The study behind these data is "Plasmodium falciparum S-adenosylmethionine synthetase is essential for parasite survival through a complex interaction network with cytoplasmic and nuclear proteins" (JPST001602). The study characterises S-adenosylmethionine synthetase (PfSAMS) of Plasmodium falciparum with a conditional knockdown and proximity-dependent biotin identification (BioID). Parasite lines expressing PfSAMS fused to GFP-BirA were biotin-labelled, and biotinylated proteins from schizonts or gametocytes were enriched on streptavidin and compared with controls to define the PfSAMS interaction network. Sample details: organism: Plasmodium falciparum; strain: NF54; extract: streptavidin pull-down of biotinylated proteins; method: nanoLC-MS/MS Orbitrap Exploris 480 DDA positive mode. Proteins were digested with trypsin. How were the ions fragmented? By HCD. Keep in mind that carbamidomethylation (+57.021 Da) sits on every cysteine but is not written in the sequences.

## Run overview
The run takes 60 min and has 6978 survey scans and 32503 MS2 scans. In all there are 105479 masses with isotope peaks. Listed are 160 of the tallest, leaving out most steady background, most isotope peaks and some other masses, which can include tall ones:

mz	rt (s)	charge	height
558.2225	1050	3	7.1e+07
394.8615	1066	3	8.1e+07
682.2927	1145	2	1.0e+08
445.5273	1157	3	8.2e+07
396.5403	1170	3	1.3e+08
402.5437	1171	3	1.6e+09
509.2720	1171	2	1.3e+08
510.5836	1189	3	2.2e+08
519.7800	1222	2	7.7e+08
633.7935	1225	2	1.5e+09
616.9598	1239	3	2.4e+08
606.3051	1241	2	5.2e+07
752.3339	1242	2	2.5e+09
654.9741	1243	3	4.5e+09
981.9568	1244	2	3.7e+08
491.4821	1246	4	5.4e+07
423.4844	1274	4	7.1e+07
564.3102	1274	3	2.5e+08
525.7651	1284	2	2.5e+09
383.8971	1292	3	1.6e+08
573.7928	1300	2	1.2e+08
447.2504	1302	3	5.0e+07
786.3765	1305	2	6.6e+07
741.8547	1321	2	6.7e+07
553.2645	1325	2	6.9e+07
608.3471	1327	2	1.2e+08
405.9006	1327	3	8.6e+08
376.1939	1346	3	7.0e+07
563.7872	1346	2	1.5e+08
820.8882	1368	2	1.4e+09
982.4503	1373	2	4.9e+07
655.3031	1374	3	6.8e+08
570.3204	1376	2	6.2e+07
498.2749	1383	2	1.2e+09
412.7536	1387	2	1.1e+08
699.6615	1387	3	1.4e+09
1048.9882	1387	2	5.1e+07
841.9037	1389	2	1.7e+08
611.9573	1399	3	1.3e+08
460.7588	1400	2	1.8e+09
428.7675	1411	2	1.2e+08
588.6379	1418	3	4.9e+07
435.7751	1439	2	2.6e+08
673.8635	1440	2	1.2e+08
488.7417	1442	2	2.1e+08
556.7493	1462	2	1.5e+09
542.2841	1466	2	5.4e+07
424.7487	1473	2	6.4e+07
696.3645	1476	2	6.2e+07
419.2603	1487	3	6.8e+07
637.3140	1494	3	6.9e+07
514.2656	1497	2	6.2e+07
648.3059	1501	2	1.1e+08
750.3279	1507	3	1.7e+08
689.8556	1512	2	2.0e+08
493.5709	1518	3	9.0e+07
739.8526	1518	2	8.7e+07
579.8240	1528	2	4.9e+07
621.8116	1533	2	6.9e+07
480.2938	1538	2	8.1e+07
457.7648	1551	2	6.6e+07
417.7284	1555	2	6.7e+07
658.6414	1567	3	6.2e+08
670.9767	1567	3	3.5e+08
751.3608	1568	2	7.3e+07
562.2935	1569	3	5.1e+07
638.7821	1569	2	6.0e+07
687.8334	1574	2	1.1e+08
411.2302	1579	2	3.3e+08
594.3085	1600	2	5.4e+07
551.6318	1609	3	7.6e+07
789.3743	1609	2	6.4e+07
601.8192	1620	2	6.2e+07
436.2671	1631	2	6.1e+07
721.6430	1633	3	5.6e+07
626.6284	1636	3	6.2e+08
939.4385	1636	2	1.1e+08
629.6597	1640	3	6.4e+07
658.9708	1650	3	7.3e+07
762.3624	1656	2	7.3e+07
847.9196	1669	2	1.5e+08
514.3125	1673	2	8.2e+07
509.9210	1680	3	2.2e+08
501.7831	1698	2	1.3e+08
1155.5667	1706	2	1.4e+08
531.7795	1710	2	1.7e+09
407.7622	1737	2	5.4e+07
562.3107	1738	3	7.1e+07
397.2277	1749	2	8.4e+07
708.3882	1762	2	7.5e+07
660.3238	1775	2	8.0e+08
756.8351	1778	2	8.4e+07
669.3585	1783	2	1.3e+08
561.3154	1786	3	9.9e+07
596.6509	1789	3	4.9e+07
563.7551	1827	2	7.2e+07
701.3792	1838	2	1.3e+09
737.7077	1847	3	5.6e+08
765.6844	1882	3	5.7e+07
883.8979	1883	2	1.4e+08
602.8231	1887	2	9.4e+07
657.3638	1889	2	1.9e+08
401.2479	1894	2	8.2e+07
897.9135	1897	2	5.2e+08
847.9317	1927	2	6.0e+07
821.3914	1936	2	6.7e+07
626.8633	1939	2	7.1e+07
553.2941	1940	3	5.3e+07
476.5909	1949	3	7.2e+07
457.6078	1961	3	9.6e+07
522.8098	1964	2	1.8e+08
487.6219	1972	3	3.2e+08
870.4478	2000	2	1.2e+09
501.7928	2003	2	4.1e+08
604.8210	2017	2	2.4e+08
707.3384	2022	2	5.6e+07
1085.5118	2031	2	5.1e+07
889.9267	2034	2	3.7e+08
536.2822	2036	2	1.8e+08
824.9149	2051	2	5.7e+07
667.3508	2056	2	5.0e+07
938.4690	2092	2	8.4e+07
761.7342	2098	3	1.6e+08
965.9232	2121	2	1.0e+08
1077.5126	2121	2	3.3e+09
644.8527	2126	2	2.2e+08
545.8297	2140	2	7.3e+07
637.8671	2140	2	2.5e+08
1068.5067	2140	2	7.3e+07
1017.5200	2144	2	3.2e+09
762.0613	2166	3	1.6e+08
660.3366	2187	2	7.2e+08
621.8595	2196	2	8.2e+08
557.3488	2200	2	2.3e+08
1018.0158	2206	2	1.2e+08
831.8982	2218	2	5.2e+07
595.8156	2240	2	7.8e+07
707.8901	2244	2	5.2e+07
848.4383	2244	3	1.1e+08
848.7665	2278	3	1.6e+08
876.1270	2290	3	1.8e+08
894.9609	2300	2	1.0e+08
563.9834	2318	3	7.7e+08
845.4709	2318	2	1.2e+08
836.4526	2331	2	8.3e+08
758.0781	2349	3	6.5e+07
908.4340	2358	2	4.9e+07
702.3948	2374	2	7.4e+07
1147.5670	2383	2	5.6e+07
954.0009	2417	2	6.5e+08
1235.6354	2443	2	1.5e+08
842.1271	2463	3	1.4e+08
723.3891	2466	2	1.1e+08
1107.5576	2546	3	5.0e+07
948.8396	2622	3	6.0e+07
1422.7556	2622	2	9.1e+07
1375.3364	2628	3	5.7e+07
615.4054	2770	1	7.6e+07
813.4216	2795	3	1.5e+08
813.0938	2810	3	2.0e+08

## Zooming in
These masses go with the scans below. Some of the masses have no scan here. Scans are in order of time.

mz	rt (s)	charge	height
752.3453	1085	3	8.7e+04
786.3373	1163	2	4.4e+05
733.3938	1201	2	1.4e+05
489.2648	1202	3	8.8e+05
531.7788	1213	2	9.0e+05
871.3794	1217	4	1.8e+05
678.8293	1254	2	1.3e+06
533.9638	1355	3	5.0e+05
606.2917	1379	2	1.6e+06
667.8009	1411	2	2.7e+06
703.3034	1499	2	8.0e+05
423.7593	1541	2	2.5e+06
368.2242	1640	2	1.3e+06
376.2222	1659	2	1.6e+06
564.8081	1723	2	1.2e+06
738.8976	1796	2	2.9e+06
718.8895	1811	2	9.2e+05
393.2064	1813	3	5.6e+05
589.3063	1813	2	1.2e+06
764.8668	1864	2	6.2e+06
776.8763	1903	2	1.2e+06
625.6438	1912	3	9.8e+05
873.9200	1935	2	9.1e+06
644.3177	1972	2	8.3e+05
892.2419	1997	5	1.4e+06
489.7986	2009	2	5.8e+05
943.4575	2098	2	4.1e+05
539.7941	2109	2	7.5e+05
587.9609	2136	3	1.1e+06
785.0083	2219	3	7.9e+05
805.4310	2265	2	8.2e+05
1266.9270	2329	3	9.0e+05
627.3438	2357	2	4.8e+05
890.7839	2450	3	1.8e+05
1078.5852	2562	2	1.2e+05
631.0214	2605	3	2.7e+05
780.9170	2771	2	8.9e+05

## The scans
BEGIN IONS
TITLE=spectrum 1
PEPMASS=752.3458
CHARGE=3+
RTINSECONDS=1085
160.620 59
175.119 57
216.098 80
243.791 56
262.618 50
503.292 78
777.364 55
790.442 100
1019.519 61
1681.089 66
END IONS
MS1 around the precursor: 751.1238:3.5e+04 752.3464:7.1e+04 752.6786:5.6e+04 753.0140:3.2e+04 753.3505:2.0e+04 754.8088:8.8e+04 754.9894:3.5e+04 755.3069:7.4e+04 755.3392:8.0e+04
Putative peptide: TNENENYKENNDSSIQSIR (confidence 90%)
Ion assignments: y1+ (175.12) | b2+ (216.10) | y4+ (503.29) | y7+ (790.44) | y9+ (1019.52)

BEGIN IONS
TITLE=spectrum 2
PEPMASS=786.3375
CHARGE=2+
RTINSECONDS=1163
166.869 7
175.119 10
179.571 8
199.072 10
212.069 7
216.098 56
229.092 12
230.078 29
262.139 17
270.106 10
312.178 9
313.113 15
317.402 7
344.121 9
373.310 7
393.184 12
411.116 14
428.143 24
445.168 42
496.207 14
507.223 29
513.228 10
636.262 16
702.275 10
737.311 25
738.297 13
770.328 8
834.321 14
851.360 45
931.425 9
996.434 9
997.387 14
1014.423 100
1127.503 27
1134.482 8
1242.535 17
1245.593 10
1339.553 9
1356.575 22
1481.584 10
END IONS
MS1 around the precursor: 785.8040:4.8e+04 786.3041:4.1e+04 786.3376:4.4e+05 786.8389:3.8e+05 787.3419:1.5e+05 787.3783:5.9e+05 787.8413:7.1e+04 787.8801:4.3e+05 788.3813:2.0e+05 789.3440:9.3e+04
Putative peptide: TNNDIYNTENMDK (confidence 99%)
Ion assignments: b2-NH3+ (199.07) | b2+ (216.10) | internal-NN (229.09) | internal-ND (230.08) | y2+ (262.14) | b3-NH3+ (313.11) | internal-NND (344.12) | y3+ (393.18) | b4-NH3+ (428.14) | b4+ (445.17) | y4+ (507.22) | y5+ (636.26) | y6+ (737.31) | y7-NH3+ (834.32) | y7+ (851.36) | y8-NH3+ (997.39) | y8+ (1014.42) | y9+ (1127.50) | y10+ (1242.54) | y11-NH3+ (1339.55) | y11+ (1356.58)

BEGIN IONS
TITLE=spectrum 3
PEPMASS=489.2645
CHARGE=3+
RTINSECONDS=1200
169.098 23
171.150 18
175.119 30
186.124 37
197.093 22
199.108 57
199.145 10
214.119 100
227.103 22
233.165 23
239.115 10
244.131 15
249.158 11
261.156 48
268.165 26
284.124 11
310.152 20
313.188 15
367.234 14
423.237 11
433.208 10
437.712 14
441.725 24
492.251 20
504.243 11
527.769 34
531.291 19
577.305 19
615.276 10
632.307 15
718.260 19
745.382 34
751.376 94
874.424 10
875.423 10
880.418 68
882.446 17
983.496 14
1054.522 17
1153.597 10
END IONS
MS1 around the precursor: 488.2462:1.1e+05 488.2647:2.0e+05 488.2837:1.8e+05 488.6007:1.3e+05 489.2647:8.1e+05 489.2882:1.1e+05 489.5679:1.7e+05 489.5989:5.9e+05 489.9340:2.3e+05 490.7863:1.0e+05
Putative peptide: VNVVATHLQAGDNK (confidence 99%)
Ion assignments: internal-VV-CO (171.15) | a2+ (186.12) | b2-NH3+ (197.09) | internal-VV (199.15) | b2+ (214.12) | internal-TH (239.12) | y2-NH3+ (244.13) | y2+ (261.16) | internal-ATH (310.15) | b3+ (313.19) | internal-ATHL (423.24) | y4+ (433.21) | y8++ (441.73) | y9++ (492.25) | y5+ (504.24) | y10++ (527.77) | y11++ (577.31) | y6-NH3+ (615.28) | y6+ (632.31) | y7+ (745.38) | y8+ (882.45) | y9+ (983.50) | y10+ (1054.52) | y11+ (1153.60)

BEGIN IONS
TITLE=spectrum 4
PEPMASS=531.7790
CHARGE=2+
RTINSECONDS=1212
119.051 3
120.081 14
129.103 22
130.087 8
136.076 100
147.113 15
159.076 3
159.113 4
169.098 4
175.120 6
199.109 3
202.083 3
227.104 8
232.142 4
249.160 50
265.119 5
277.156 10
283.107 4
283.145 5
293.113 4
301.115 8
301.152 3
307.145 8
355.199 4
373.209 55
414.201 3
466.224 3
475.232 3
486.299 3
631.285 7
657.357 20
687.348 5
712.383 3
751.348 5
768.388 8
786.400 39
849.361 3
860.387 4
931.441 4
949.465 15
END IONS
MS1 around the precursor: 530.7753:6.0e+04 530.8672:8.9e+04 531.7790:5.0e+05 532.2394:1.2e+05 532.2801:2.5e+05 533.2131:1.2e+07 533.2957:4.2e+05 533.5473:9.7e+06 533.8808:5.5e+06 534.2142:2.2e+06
Putative peptide: LYEGNLPEK (confidence 99%)
Ion assignments: y1-H2O+ (129.10) | y1-NH3+ (130.09) | Imm-Y (136.08) | y1+ (147.11) | internal-PE-CO (199.11) | internal-PE (227.10) | a2+ (249.16) | internal-YE-CO (265.12) | b2+ (277.16) | internal-EGN-H2O (283.11) | internal-YE (293.11) | internal-EGN (301.12) | y3-H2O+ (355.20) | y3+ (373.21) | internal-EGNL (414.20) | y8++ (475.23) | y6+ (657.36) | y7-H2O+ (768.39) | y7+ (786.40) | y8+ (949.47)

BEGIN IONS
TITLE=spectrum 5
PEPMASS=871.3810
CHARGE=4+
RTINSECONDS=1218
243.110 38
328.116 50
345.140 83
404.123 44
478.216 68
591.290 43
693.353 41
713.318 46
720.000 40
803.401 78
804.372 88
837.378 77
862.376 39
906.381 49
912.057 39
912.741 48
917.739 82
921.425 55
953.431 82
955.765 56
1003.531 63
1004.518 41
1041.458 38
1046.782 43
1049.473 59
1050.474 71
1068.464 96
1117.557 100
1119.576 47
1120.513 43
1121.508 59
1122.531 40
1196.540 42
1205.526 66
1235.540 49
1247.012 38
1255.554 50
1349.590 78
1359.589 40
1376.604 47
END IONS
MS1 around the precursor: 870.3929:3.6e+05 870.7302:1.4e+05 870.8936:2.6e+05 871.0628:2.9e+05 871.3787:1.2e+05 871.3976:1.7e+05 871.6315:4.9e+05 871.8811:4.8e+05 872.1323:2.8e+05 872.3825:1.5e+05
Putative peptide: TNECNINQVDNNHNNYINDKDNTFNNSEK (confidence 90%)
Ion assignments: b3-NH3+ (328.12) | b3+ (345.14) | internal-NEC (404.12) | y12++ (713.32) | y23+++ (917.74) | y8+ (953.43) | y26+++ (1046.78) | y9+ (1068.46) | y10+ (1196.54) | y20++ (1205.53)

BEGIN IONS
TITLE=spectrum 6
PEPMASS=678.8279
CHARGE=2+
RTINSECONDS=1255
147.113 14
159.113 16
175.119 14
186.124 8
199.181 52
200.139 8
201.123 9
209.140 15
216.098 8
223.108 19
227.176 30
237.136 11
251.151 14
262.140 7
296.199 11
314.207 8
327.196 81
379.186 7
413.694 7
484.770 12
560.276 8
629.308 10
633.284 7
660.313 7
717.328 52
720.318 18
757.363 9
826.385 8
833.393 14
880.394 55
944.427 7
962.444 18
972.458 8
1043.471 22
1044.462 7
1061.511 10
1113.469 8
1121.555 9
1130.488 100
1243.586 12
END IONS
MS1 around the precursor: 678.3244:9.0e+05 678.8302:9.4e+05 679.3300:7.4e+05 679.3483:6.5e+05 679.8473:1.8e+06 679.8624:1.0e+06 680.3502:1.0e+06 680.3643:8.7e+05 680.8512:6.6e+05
Putative peptide: ILSYYGNQNER (confidence 90%)
Ion assignments: y1+ (175.12) | a2+ (199.18) | internal-LS (201.12) | b2+ (227.18) | b3-H2O+ (296.20) | b3+ (314.21) | y5+ (660.31) | y6+ (717.33) | y7+ (880.39) | y9-NH3+ (1113.47) | y9+ (1130.49) | y10+ (1243.59)
Likely interfering peptide: IHSGSFQSQVELSNDQEK (3+), giving y1+ (147.11) | b2+ (251.15) | b6+ (629.31) | y5+ (633.28) | y6+ (720.32) | b7+ (757.36) | y8+ (962.44) | b9+ (972.46) | y9+ (1061.51)

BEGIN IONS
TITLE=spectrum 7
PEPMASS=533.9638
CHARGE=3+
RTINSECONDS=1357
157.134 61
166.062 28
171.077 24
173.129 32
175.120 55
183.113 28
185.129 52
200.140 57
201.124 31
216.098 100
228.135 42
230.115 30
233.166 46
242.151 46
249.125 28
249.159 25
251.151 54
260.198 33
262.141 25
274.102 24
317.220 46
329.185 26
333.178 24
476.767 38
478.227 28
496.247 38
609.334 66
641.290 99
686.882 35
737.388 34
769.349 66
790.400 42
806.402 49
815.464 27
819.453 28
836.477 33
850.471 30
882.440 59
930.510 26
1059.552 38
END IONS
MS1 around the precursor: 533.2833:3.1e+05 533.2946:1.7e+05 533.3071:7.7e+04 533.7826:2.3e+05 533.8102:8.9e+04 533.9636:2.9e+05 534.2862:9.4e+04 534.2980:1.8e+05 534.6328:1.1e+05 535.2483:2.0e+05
Putative peptide: INSLLEEQNGLNKK (confidence 60%)
Ion assignments: a2+ (200.14) | b2+ (228.14) | y12++ (686.88) | y8+ (930.51) | y9+ (1059.55)

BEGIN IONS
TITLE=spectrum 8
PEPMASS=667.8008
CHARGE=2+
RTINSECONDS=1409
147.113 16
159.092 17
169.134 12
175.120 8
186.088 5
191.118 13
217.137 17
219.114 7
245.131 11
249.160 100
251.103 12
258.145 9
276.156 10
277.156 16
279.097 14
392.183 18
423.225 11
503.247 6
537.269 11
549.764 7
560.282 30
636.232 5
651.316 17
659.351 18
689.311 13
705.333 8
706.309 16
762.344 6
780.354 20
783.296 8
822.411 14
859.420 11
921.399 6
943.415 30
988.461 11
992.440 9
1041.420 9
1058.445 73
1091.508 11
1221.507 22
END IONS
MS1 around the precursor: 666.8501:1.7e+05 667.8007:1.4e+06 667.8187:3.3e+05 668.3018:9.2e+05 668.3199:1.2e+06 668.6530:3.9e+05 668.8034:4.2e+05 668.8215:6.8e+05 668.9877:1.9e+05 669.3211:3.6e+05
Putative peptide: LYDYENNFEK (confidence 99%)
Ion assignments: y1+ (147.11) | a2+ (249.16) | internal-YD-CO (251.10) | y2-H2O+ (258.15) | y2+ (276.16) | b2+ (277.16) | internal-YD (279.10) | b3+ (392.18) | y3+ (423.23) | y4+ (537.27) | y5+ (651.32) | y6-H2O+ (762.34) | y6+ (780.35) | y7+ (943.42) | y8+ (1058.45) | y9+ (1221.51)
Likely interfering peptide: IMVANTPMDTDK (2+), giving b2+ (245.13) | y6+ (706.31) | y8+ (921.40) | y9+ (992.44) | y10+ (1091.51)

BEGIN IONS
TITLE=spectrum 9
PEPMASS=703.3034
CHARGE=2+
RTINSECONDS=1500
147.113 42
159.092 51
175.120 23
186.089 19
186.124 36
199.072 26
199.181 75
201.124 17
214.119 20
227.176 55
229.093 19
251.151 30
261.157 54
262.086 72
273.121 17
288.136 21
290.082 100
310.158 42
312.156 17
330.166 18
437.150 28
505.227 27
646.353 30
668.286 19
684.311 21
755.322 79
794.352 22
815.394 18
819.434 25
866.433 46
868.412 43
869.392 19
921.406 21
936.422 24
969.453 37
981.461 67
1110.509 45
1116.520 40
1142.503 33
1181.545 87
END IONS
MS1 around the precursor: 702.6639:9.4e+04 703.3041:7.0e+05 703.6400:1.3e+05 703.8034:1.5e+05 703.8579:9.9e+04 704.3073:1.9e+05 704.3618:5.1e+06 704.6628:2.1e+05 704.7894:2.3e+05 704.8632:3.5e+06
Putative peptide: CEFTISYDENK (confidence 99%)
Ion assignments: y1+ (147.11) | y2+ (261.16) | a2+ (262.09) | b2+ (290.08) | b3+ (437.15) | y4+ (505.23) | y5+ (668.29) | y6+ (755.32) | y7+ (868.41) | y8+ (969.45) | y9+ (1116.52)

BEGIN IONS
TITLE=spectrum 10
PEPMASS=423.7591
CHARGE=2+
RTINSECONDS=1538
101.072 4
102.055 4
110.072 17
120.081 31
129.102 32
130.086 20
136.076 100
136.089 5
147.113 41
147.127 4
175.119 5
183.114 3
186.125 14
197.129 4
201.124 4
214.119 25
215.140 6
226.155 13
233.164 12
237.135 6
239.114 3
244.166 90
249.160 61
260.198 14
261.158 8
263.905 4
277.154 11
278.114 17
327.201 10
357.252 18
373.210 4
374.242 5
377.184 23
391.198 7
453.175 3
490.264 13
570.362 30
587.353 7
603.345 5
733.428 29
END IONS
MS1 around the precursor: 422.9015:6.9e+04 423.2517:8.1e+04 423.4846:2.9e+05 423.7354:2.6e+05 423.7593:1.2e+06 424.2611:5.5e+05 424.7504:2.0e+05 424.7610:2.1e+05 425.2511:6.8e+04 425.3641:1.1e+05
Putative peptide: LYNVLPK (confidence 99%)
Ion assignments: y1-H2O+ (129.10) | y1-NH3+ (130.09) | Imm-Y (136.08) | y1+ (147.11) | internal-NV-CO (186.13) | internal-NV (214.12) | y2-H2O+ (226.16) | y2+ (244.17) | a2+ (249.16) | b2+ (277.15) | internal-YN (278.11) | internal-NVL (327.20) | y3+ (357.25) | internal-YNV (377.18) | b3+ (391.20) | b4+ (490.26) | y5+ (570.36) | b5+ (603.35) | y6+ (733.43)

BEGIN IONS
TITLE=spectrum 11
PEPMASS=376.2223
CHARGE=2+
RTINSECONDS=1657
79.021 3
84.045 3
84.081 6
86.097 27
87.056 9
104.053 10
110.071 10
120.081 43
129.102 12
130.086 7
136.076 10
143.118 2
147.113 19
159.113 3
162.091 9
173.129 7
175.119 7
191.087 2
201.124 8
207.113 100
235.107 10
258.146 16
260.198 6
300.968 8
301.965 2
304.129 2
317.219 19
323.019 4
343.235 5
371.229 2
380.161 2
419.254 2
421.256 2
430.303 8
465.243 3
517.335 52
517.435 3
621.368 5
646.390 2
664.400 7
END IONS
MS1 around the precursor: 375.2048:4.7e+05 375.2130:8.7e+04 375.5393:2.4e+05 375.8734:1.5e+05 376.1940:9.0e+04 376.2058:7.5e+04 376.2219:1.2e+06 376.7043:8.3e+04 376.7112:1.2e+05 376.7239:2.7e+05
Putative peptide: SFSIGLK (confidence 99%)
Ion assignments: Imm-K-NH3 (84.08) | Imm-L/I (86.10) | Imm-F (120.08) | y1-H2O+ (129.10) | y1-NH3+ (130.09) | y1+ (147.11) | internal-SI-CO (173.13) | internal-SI (201.12) | a2+ (207.11) | b2+ (235.11) | internal-SIG (258.15) | y2+ (260.20) | b3-H2O+ (304.13) | y3+ (317.22) | internal-SIGL (371.23) | y4+ (430.30) | y5+ (517.34) | y6-H2O+ (646.39) | y6+ (664.40)

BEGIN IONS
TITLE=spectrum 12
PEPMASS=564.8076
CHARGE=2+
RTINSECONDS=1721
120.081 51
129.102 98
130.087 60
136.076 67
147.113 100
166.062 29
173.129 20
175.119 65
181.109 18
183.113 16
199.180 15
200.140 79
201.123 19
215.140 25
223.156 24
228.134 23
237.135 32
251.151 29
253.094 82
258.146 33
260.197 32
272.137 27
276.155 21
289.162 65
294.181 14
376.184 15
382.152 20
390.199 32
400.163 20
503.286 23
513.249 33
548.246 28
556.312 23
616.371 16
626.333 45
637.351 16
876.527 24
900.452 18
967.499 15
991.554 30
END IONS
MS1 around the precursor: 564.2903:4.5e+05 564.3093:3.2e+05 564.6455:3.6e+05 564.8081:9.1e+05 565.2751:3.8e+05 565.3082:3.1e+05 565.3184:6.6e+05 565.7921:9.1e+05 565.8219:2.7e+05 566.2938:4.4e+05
Putative peptide: HDFLLLNEK (confidence 99%)
Ion assignments: Imm-F (120.08) | y1-H2O+ (129.10) | y1-NH3+ (130.09) | y1+ (147.11) | internal-LN-CO (200.14) | internal-LN (228.13) | b2+ (253.09) | y2-H2O+ (258.15) | y2+ (276.16) | b3-H2O+ (382.15) | y3+ (390.20) | b3+ (400.16) | y4+ (503.29) | b4+ (513.25) | y5+ (616.37) | b5+ (626.33) | y7+ (876.53) | y8+ (991.55)

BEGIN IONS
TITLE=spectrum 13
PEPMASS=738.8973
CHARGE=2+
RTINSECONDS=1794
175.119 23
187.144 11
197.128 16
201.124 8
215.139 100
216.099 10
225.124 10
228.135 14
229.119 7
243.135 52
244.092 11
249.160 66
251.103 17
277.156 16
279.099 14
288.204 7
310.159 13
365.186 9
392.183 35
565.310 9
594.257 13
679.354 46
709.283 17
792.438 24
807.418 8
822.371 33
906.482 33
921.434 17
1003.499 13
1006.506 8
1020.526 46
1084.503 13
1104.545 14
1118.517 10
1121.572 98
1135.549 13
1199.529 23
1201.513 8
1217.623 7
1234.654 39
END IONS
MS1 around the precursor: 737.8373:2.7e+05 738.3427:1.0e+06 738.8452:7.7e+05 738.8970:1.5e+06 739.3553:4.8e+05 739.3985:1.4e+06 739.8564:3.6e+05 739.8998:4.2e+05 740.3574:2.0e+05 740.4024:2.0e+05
Putative peptide: EIITNNINNYIR (confidence 99%)
Ion assignments: y1+ (175.12) | a2+ (215.14) | internal-TN (216.10) | b2-H2O+ (225.12) | internal-NI (228.14) | b2+ (243.14) | y2+ (288.20) | y4+ (565.31) | y5+ (679.35) | y6+ (792.44) | y7+ (906.48) | y8-NH3+ (1003.50) | y8+ (1020.53) | y9-NH3+ (1104.55) | y9+ (1121.57) | y10-NH3+ (1217.62) | y10+ (1234.65)
Likely interfering peptide: YLDYVLDNDSMK (2+), giving b2+ (277.16) | y3+ (365.19) | b3+ (392.18) | y5+ (594.26) | y6+ (709.28) | y7+ (822.37) | y8+ (921.43) | y9+ (1084.50) | y10+ (1199.53)

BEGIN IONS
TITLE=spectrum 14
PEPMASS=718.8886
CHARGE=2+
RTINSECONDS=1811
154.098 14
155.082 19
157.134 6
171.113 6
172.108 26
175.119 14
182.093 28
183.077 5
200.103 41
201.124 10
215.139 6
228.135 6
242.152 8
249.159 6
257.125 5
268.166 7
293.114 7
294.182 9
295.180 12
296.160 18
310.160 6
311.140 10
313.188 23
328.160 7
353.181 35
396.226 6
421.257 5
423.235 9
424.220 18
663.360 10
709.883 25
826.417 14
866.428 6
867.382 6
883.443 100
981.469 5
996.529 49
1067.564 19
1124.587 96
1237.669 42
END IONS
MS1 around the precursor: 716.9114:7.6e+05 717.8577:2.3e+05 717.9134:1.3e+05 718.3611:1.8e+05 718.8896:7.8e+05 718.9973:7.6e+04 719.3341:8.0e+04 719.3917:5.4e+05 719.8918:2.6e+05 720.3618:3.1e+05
Putative peptide: QAIGAIGYNQFVR (confidence 99%)
Ion assignments: internal-IG (171.11) | a2+ (172.11) | y1+ (175.12) | b2-H2O+ (182.09) | b2-NH3+ (183.08) | b2+ (200.10) | internal-AIG (242.15) | b3-H2O+ (295.18) | b3-NH3+ (296.16) | b3+ (313.19) | b4-NH3+ (353.18) | y3+ (421.26) | b5-H2O+ (423.24) | b5-NH3+ (424.22) | y5+ (663.36) | p-H2O++ (709.88) | y6+ (826.42) | y7+ (883.44) | y8+ (996.53) | y9+ (1067.56) | y10+ (1124.59) | y11+ (1237.67)

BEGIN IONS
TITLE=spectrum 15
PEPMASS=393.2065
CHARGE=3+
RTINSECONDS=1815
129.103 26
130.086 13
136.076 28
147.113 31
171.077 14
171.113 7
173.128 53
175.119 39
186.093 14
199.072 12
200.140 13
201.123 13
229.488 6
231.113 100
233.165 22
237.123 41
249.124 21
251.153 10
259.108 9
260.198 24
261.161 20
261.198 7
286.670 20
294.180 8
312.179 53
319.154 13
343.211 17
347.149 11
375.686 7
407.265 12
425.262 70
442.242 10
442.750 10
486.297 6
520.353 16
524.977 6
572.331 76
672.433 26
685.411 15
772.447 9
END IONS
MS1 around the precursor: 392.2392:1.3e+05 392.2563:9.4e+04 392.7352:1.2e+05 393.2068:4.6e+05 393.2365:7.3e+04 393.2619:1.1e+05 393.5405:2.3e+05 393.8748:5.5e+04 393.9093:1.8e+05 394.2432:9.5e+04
Putative peptide: EFESLFIHR (confidence 99%)
Ion assignments: y1+ (175.12) | a2+ (249.12) | b2-H2O+ (259.11) | y4++ (286.67) | y2+ (312.18) | y5++ (343.21) | y3+ (425.26) | y7-H2O++ (442.24) | y4+ (572.33) | y5+ (685.41) | y6+ (772.45)

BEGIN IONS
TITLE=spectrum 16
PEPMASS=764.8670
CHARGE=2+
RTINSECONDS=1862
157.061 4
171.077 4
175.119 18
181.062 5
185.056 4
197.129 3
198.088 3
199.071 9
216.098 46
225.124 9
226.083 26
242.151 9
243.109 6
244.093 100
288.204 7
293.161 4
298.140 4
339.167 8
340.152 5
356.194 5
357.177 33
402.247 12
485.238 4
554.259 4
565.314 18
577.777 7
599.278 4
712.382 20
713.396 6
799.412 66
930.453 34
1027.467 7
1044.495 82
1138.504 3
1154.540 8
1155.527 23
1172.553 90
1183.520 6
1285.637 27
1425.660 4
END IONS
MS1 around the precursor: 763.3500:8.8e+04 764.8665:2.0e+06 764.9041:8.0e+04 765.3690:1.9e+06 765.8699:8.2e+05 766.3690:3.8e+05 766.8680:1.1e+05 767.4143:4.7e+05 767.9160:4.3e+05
Putative peptide: NEIQNMSFYNLR (confidence 99%)
Ion assignments: y1+ (175.12) | a2+ (216.10) | b2-H2O+ (226.08) | internal-IQ (242.15) | internal-QN (243.11) | b2+ (244.09) | y2+ (288.20) | b3-H2O+ (339.17) | b3-NH3+ (340.15) | internal-IQN (356.19) | b3+ (357.18) | y3+ (402.25) | b4+ (485.24) | y4+ (565.31) | y9-H2O++ (577.78) | b5+ (599.28) | y5+ (712.38) | y6+ (799.41) | y7+ (930.45) | y8-NH3+ (1027.47) | y8+ (1044.50) | y9-H2O+ (1154.54) | y9-NH3+ (1155.53) | y9+ (1172.55) | y10+ (1285.64)

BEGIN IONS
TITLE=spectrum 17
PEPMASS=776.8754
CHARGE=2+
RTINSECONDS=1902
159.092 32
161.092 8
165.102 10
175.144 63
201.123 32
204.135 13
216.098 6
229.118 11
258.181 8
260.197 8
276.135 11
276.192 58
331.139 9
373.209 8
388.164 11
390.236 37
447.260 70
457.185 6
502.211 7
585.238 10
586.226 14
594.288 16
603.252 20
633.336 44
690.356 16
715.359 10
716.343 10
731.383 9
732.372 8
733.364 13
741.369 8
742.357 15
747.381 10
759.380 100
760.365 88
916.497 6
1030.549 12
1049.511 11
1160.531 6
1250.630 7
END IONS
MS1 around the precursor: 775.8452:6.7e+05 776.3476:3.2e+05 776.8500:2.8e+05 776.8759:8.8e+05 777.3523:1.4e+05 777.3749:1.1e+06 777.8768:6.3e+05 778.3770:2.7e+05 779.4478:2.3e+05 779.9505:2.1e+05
Putative peptide: DIFQNNNIFNEGK (confidence 90%)
Ion assignments: a2+ (201.12) | y2+ (204.14) | b2+ (229.12) | y5+ (594.29) | y6-NH3+ (690.36) | y9+ (1049.51) | y10-NH3+ (1160.53)

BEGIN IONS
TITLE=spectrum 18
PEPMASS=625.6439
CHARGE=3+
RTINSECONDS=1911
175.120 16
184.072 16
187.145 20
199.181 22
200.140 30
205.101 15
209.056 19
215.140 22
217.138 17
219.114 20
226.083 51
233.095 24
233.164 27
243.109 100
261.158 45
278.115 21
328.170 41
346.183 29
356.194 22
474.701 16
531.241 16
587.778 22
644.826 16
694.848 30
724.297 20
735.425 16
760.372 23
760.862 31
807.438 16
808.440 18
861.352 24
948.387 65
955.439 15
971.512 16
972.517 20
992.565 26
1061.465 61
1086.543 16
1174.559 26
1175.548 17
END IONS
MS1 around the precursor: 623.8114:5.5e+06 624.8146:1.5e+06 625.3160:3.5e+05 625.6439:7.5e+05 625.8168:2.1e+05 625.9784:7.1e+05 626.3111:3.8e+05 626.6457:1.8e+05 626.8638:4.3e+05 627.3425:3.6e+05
Putative peptide: NQIMTLILSHCSSENK (confidence 99%)
Ion assignments: internal-TL-CO (187.15) | internal-MT-CO (205.10) | internal-TL (215.14) | b2-NH3+ (226.08) | internal-MT (233.10) | b2+ (243.11) | y2+ (261.16) | internal-IMT-H2O (328.17) | internal-IMT (346.18) | b3+ (356.19) | y8++ (474.70) | y9++ (531.24) | y10++ (587.78) | y12++ (694.85) | y6+ (724.30) | y13++ (760.37) | y7+ (861.35) | y8+ (948.39) | y9+ (1061.47) | y10+ (1174.56)

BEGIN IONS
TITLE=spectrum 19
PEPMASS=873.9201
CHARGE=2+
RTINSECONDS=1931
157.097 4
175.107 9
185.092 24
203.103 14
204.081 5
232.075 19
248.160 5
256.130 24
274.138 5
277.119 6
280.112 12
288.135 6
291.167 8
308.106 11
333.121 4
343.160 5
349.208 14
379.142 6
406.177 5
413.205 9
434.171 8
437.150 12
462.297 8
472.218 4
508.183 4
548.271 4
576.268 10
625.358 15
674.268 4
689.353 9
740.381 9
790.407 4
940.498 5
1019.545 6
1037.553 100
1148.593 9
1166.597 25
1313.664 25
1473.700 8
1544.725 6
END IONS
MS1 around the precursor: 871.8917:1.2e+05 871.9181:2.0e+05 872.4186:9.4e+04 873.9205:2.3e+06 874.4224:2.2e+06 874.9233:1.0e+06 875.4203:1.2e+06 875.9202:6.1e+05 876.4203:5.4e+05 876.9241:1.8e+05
Putative peptide: TTACFEPSLDYITTK (confidence 99%)
Ion assignments: a2+ (175.11) | b2-H2O+ (185.09) | b2+ (203.10) | internal-AC-CO (204.08) | internal-AC (232.08) | y2+ (248.16) | b3-H2O+ (256.13) | b3+ (274.14) | internal-FE (277.12) | internal-CF-CO (280.11) | internal-CF (308.11) | internal-TAC (333.12) | y3+ (349.21) | internal-ACF (379.14) | a4+ (406.18) | internal-PSLD (413.21) | b4+ (434.17) | internal-CFE (437.15) | y4+ (462.30) | internal-ACFE (508.18) | internal-PSLDY (576.27) | y5+ (625.36) | internal-PSLDYI (689.35) | y6+ (740.38) | y8+ (940.50) | y9-H2O+ (1019.55) | y9+ (1037.55) | y10-H2O+ (1148.59) | y10+ (1166.60) | y11+ (1313.66) | y12+ (1473.70) | y13+ (1544.73)

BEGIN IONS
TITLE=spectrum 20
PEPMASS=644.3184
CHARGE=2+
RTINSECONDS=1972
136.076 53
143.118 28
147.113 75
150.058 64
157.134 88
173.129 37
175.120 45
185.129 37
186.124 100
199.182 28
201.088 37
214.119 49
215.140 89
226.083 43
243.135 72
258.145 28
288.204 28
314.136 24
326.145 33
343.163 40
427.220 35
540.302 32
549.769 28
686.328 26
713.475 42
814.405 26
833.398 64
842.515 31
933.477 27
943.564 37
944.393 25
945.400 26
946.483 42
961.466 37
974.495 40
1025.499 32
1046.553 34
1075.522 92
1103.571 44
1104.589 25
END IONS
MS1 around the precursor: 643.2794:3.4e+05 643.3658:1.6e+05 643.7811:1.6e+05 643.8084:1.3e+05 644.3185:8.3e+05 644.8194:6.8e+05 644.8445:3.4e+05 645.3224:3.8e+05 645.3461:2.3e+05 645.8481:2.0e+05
Putative peptide: SPELIGAGDQGIM (confidence 80%)
Ion assignments: y1+ (150.06) | b3+ (314.14) | b4+ (427.22) | b5+ (540.30) | y10+ (974.50) | b11+ (1025.50)

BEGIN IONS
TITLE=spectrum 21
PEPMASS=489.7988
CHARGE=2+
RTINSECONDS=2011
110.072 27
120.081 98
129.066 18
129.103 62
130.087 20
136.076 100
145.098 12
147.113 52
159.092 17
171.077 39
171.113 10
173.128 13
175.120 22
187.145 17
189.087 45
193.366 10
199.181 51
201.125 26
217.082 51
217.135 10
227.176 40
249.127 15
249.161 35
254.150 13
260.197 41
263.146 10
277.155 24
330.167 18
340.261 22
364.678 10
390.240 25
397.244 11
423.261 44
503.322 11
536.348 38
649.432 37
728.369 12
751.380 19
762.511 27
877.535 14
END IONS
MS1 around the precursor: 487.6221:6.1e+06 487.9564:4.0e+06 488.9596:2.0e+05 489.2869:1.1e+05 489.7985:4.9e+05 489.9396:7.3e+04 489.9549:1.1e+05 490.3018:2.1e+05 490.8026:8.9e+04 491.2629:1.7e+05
Putative peptide: TDLIIYIK (confidence 99%)
Ion assignments: y1-H2O+ (129.10) | y1-NH3+ (130.09) | Imm-Y (136.08) | y1+ (147.11) | a2+ (189.09) | internal-LI-CO (199.18) | b2+ (217.08) | internal-LI (227.18) | internal-IY-CO (249.16) | y2+ (260.20) | internal-IY (277.16) | b3+ (330.17) | internal-LII (340.26) | internal-IIY (390.24) | y3+ (423.26) | internal-LIIY (503.32) | y4+ (536.35) | y5+ (649.43) | y6+ (762.51) | y7+ (877.54)

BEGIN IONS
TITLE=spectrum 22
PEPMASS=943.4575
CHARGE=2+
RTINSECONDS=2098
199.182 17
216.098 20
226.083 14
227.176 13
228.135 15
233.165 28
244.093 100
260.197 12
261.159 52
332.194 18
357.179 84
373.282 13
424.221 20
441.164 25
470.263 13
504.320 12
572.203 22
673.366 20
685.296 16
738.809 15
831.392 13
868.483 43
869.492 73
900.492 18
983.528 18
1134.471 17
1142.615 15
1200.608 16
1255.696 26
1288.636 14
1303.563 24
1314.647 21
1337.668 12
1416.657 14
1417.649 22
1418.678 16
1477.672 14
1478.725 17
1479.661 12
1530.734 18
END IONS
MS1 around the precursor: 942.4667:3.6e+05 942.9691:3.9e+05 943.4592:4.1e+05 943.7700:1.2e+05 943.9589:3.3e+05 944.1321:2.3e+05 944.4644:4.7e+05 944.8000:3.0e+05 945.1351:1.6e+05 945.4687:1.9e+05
Putative peptide: NEIIIDEMNNYIYNK (confidence 90%)
Ion assignments: a2+ (216.10) | b2-H2O+ (226.08) | b2+ (244.09) | y2+ (261.16) | b3+ (357.18) | y3+ (424.22) | b4+ (470.26) | y10+ (1303.56) | y11+ (1416.66) | y11+ isotope (1417.65)

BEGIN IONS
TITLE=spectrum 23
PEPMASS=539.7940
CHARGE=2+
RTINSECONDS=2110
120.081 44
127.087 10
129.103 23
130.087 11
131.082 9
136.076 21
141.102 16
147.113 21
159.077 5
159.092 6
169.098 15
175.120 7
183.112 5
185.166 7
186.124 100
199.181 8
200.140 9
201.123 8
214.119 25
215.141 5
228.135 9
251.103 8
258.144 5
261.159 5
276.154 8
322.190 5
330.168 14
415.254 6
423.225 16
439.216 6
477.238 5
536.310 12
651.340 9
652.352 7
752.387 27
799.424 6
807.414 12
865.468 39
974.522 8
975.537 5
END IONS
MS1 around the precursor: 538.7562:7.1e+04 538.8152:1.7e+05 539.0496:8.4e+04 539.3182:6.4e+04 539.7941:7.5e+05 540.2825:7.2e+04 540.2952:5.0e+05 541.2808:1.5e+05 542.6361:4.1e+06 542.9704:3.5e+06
Putative peptide: NVITDIFEK (confidence 99%)
Ion assignments: Imm-F (120.08) | y1-H2O+ (129.10) | y1-NH3+ (130.09) | y1+ (147.11) | a2+ (186.12) | b2+ (214.12) | internal-IT (215.14) | y2-H2O+ (258.14) | internal-IF (261.16) | y2+ (276.15) | internal-ITD (330.17) | y3+ (423.23) | internal-TDIF (477.24) | y4+ (536.31) | y5+ (651.34) | y6+ (752.39) | y7+ (865.47)

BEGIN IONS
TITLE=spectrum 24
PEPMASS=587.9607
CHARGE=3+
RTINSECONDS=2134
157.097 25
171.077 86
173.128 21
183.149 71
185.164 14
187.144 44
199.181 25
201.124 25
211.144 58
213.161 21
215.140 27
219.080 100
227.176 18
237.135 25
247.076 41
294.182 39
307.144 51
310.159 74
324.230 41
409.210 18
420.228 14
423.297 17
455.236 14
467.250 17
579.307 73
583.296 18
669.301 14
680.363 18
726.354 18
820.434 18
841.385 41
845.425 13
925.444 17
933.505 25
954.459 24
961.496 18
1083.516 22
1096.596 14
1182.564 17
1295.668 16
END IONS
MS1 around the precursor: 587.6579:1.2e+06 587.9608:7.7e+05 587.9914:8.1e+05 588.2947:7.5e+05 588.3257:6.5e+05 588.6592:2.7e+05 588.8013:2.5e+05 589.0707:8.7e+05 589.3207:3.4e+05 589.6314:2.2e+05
Putative peptide: DMLLNHLNDIYICK (confidence 90%)
Ion assignments: a2+ (219.08) | b2+ (247.08) | y2+ (307.14) | y3+ (420.23) | b4-H2O+ (455.24) | y4+ (583.30) | y7+ (925.44)

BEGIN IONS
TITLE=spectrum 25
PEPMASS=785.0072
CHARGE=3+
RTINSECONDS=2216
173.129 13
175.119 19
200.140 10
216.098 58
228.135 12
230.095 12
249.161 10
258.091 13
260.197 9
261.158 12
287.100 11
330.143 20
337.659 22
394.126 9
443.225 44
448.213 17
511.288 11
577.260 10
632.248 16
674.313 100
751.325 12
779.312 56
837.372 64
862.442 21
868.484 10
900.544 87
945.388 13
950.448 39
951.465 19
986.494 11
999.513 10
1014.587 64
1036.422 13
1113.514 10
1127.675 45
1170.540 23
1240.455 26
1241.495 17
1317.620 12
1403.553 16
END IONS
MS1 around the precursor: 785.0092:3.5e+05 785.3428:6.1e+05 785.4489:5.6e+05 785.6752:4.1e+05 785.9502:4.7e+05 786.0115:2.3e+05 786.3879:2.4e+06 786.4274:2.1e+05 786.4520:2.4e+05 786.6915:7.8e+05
Putative peptide: DRNDMFPCFGYLYPEGTDR (confidence 99%)
Ion assignments: y1+ (175.12) | y4-NH3++ (216.10) | internal-PC-CO (230.10) | internal-PC (258.09) | y6++ (337.66) | y4+ (448.21) | y5+ (577.26) | b5+ (632.25) | y6+ (674.31) | b6+ (779.31) | y7+ (837.37) | y8+ (950.45) | y9+ (1113.51) | y10+ (1170.54) | y11+ (1317.62) | b11+ (1403.55)
Likely interfering peptide: NTNLLNPTDITIIK (2+), giving y2+ (260.20) | b3+ (330.14) | b4+ (443.23) | y8+ (900.54) | y9+ (1014.59)

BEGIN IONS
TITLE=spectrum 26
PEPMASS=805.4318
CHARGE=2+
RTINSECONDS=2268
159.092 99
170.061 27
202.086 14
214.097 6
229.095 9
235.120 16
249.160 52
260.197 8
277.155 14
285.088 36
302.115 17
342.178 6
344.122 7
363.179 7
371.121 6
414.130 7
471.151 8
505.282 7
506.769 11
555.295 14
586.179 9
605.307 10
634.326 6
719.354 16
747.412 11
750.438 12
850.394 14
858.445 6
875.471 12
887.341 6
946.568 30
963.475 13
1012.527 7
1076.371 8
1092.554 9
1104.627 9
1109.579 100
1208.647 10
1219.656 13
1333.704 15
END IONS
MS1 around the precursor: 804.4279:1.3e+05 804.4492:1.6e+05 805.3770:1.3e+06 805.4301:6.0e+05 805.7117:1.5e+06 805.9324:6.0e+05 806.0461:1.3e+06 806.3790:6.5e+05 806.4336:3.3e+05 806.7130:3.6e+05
Putative peptide: YINN(deam)GTPVTLELFK (confidence 80%)
Ion assignments: a2+ (249.16) | b2+ (277.16) | y6+ (750.44) | y8+ (946.57) | y10+ (1104.63) | y11+ (1219.66) | y12+ (1333.70)

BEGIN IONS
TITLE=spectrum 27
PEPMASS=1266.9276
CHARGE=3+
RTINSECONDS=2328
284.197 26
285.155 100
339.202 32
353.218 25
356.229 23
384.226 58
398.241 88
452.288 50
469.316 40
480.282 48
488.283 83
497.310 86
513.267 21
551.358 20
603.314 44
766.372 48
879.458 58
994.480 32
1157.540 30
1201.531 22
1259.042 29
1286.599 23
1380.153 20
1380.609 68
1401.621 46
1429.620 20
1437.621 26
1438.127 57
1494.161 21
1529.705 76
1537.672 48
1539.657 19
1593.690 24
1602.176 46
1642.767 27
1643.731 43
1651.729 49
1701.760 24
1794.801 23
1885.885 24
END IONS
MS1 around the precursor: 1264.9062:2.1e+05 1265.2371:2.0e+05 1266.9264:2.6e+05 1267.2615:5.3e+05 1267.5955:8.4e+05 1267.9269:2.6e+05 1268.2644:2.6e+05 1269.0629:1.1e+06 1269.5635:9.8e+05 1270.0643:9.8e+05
Putative peptide: LVANVVESLDLEDEEEENEIKDEYDLYDNNLK (confidence 99%)
Ion assignments: b3+ (284.20) | internal-VAN (285.16) | y3-H2O+ (356.23) | internal-VANV (384.23) | b4+ (398.24) | a5+ (469.32) | b5-NH3+ (480.28) | y4+ (488.28) | b5+ (497.31) | y5+ (603.31) | y6+ (766.37) | y7+ (879.46) | y8+ (994.48) | y9+ (1157.54) | y19++ (1201.53) | y20++ (1259.04) | y10+ (1286.60) | y11+ (1401.62) | y23++ (1437.62) | y23++ isotope (1438.13) | y24++ (1494.16) | y12+ (1529.71) | y25++ (1537.67) | y26-NH3++ (1593.69) | y27++ (1651.73) | y15+ (1885.89)

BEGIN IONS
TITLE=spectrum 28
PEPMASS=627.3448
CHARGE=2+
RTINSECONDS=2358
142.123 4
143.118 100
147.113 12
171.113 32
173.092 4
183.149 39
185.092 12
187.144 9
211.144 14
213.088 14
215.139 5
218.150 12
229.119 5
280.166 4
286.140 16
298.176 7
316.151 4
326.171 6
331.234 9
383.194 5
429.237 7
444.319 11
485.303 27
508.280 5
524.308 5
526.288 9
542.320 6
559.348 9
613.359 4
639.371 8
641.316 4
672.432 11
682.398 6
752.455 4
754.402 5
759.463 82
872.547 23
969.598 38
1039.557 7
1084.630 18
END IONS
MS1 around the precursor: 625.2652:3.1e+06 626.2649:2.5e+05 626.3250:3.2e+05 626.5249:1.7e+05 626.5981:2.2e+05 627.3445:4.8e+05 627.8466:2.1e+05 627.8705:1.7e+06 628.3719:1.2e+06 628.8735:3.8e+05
Putative peptide: LTDEIFQFIK (confidence 90%)
Ion assignments: y1+ (147.11) | a2+ (187.14) | b2+ (215.14) | y5+ (682.40) | y8+ (1039.56)

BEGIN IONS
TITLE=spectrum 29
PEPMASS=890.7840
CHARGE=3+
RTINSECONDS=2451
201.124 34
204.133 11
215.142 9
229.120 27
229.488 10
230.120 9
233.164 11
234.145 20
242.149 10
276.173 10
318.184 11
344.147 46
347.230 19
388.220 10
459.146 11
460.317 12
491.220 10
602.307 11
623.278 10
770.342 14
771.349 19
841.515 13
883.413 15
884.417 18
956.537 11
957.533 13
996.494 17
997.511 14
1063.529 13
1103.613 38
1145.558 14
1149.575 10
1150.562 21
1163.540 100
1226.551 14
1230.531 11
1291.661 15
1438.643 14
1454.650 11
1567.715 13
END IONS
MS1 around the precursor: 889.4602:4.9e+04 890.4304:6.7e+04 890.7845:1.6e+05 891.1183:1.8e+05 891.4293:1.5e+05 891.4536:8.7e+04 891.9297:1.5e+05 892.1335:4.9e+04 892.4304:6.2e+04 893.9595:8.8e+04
Putative peptide: KTDDYFIIDDNNIFDNGPIIISK (confidence 99%)
Ion assignments: y2+ (234.15) | internal-IDD (344.15) | y3+ (347.23) | internal-DDNN (459.15) | y4+ (460.32) | b5+ (623.28) | b6+ (770.34) | y8+ (841.52) | b7+ (883.41) | y9+ (956.54) | y9+ isotope (957.53) | b8+ (996.49) | y10+ (1103.61) | b10+ (1226.55) | b12+ (1454.65) | b13+ (1567.72)

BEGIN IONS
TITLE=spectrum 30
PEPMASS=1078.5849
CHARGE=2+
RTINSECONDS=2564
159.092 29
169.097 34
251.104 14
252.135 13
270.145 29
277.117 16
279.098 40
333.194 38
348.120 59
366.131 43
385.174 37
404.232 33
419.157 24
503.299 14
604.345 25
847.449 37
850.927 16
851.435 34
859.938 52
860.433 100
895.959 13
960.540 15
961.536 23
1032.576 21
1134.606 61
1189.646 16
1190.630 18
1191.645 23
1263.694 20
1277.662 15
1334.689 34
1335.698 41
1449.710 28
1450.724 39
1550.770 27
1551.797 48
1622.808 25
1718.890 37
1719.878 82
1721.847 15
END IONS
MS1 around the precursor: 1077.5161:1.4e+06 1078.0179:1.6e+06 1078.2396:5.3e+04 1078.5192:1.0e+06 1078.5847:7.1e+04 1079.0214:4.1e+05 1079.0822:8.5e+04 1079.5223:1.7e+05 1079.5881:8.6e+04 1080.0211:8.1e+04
Putative peptide: EFLYDLIKPGVYTIEDLK (confidence 60%)
Ion assignments: b2+ (277.12) | y10+ (1134.61)
Likely interfering peptide: YDSAPATDGSGTALGWTVAWK (2+), giving b2+ (279.10) | y2+ (333.19) | b3+ (366.13) | y3+ (404.23) | y4+ (503.30) | y5+ (604.35) | y7+ (847.45)

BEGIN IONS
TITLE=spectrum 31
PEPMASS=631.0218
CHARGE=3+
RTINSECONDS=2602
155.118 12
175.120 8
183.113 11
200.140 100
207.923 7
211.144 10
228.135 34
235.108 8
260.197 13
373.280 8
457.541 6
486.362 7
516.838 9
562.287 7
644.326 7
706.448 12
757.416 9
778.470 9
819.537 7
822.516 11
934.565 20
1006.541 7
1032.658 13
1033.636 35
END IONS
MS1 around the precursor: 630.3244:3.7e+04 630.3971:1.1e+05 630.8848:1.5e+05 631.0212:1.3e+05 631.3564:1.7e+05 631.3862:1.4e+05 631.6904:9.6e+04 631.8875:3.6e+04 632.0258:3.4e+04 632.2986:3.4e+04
Putative peptide: ATDLKDILDQYEILIK (confidence 90%)
Ion assignments: y2+ (260.20) | y3+ (373.28) | y4+ (486.36) | b6+ (644.33) | b7+ (757.42) | y6+ (778.47)

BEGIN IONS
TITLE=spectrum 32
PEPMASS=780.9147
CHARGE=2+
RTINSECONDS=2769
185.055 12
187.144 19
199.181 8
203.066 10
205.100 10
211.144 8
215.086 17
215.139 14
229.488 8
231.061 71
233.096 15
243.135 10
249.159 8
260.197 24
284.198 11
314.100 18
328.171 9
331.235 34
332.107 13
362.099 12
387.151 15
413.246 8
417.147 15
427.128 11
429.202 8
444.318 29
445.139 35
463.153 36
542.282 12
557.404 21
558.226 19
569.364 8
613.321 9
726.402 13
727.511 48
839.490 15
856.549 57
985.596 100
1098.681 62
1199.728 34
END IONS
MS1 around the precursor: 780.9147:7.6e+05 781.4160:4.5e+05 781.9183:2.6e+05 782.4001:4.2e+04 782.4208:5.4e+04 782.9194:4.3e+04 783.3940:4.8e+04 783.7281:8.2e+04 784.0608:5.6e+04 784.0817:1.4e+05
Putative peptide: N(deam)DMTLEEGLLLALK (confidence 98%)
Ion assignments: internal-TL-CO (187.14) | a2+ (203.07) | internal-MT-CO (205.10) | internal-MT-H2O (215.09) | internal-TL (215.14) | b2+ (231.06) | internal-MT (233.10) | internal-LE (243.14) | y2+ (260.20) | internal-GLL (284.20) | y3+ (331.24) | b3+ (362.10) | internal-LEEG (429.20) | y4+ (444.32) | b4-H2O+ (445.14) | b4+ (463.15) | y5+ (557.40) | b5-H2O+ (558.23) | y7+ (727.51) | y8+ (856.55) | y9+ (985.60) | y10+ (1098.68) | y11+ (1199.73)

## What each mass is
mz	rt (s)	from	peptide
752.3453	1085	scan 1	TNENENYKENNDSSIQSIR
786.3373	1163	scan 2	TNNDIYNTENMDK
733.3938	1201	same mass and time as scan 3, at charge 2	VNVVATHLQAGDNK
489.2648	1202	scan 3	VNVVATHLQAGDNK
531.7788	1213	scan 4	LYEGNLPEK
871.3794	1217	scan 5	TNECNINQVDNNHNNYINDKDNTFNNSEK
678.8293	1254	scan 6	ILSYYGNQNER
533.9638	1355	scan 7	INSLLEEQNGLNKK (uncertain)
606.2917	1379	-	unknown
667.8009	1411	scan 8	LYDYENNFEK
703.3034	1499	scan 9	CEFTISYDENK
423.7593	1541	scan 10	LYNVLPK
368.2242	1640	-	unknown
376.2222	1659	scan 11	SFSIGLK
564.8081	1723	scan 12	HDFLLLNEK
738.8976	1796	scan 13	EIITNNINNYIR
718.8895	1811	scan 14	QAIGAIGYNQFVR
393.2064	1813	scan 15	EFESLFIHR
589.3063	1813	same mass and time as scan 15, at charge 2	EFESLFIHR
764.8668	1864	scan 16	NEIQNMSFYNLR
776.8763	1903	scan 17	DIFQNNNIFNEGK
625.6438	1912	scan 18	NQIMTLILSHCSSENK
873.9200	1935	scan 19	TTACFEPSLDYITTK
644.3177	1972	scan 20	SPELIGAGDQGIM (uncertain)
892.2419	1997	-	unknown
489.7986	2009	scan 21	TDLIIYIK
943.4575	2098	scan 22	NEIIIDEMNNYIYNK
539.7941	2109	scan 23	NVITDIFEK
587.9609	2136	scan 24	DMLLNHLNDIYICK
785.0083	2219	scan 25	DRNDMFPCFGYLYPEGTDR
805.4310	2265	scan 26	YINN(deam)GTPVTLELFK (uncertain)
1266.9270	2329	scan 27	LVANVVESLDLEDEEEENEIKDEYDLYDNNLK
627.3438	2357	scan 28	LTDEIFQFIK
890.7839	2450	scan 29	KTDDYFIIDDNNIFDNGPIIISK
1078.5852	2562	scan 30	EFLYDLIKPGVYTIEDLK (uncertain)
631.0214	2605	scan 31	ATDLKDILDQYEILIK
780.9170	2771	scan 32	N(deam)DMTLEEGLLLALK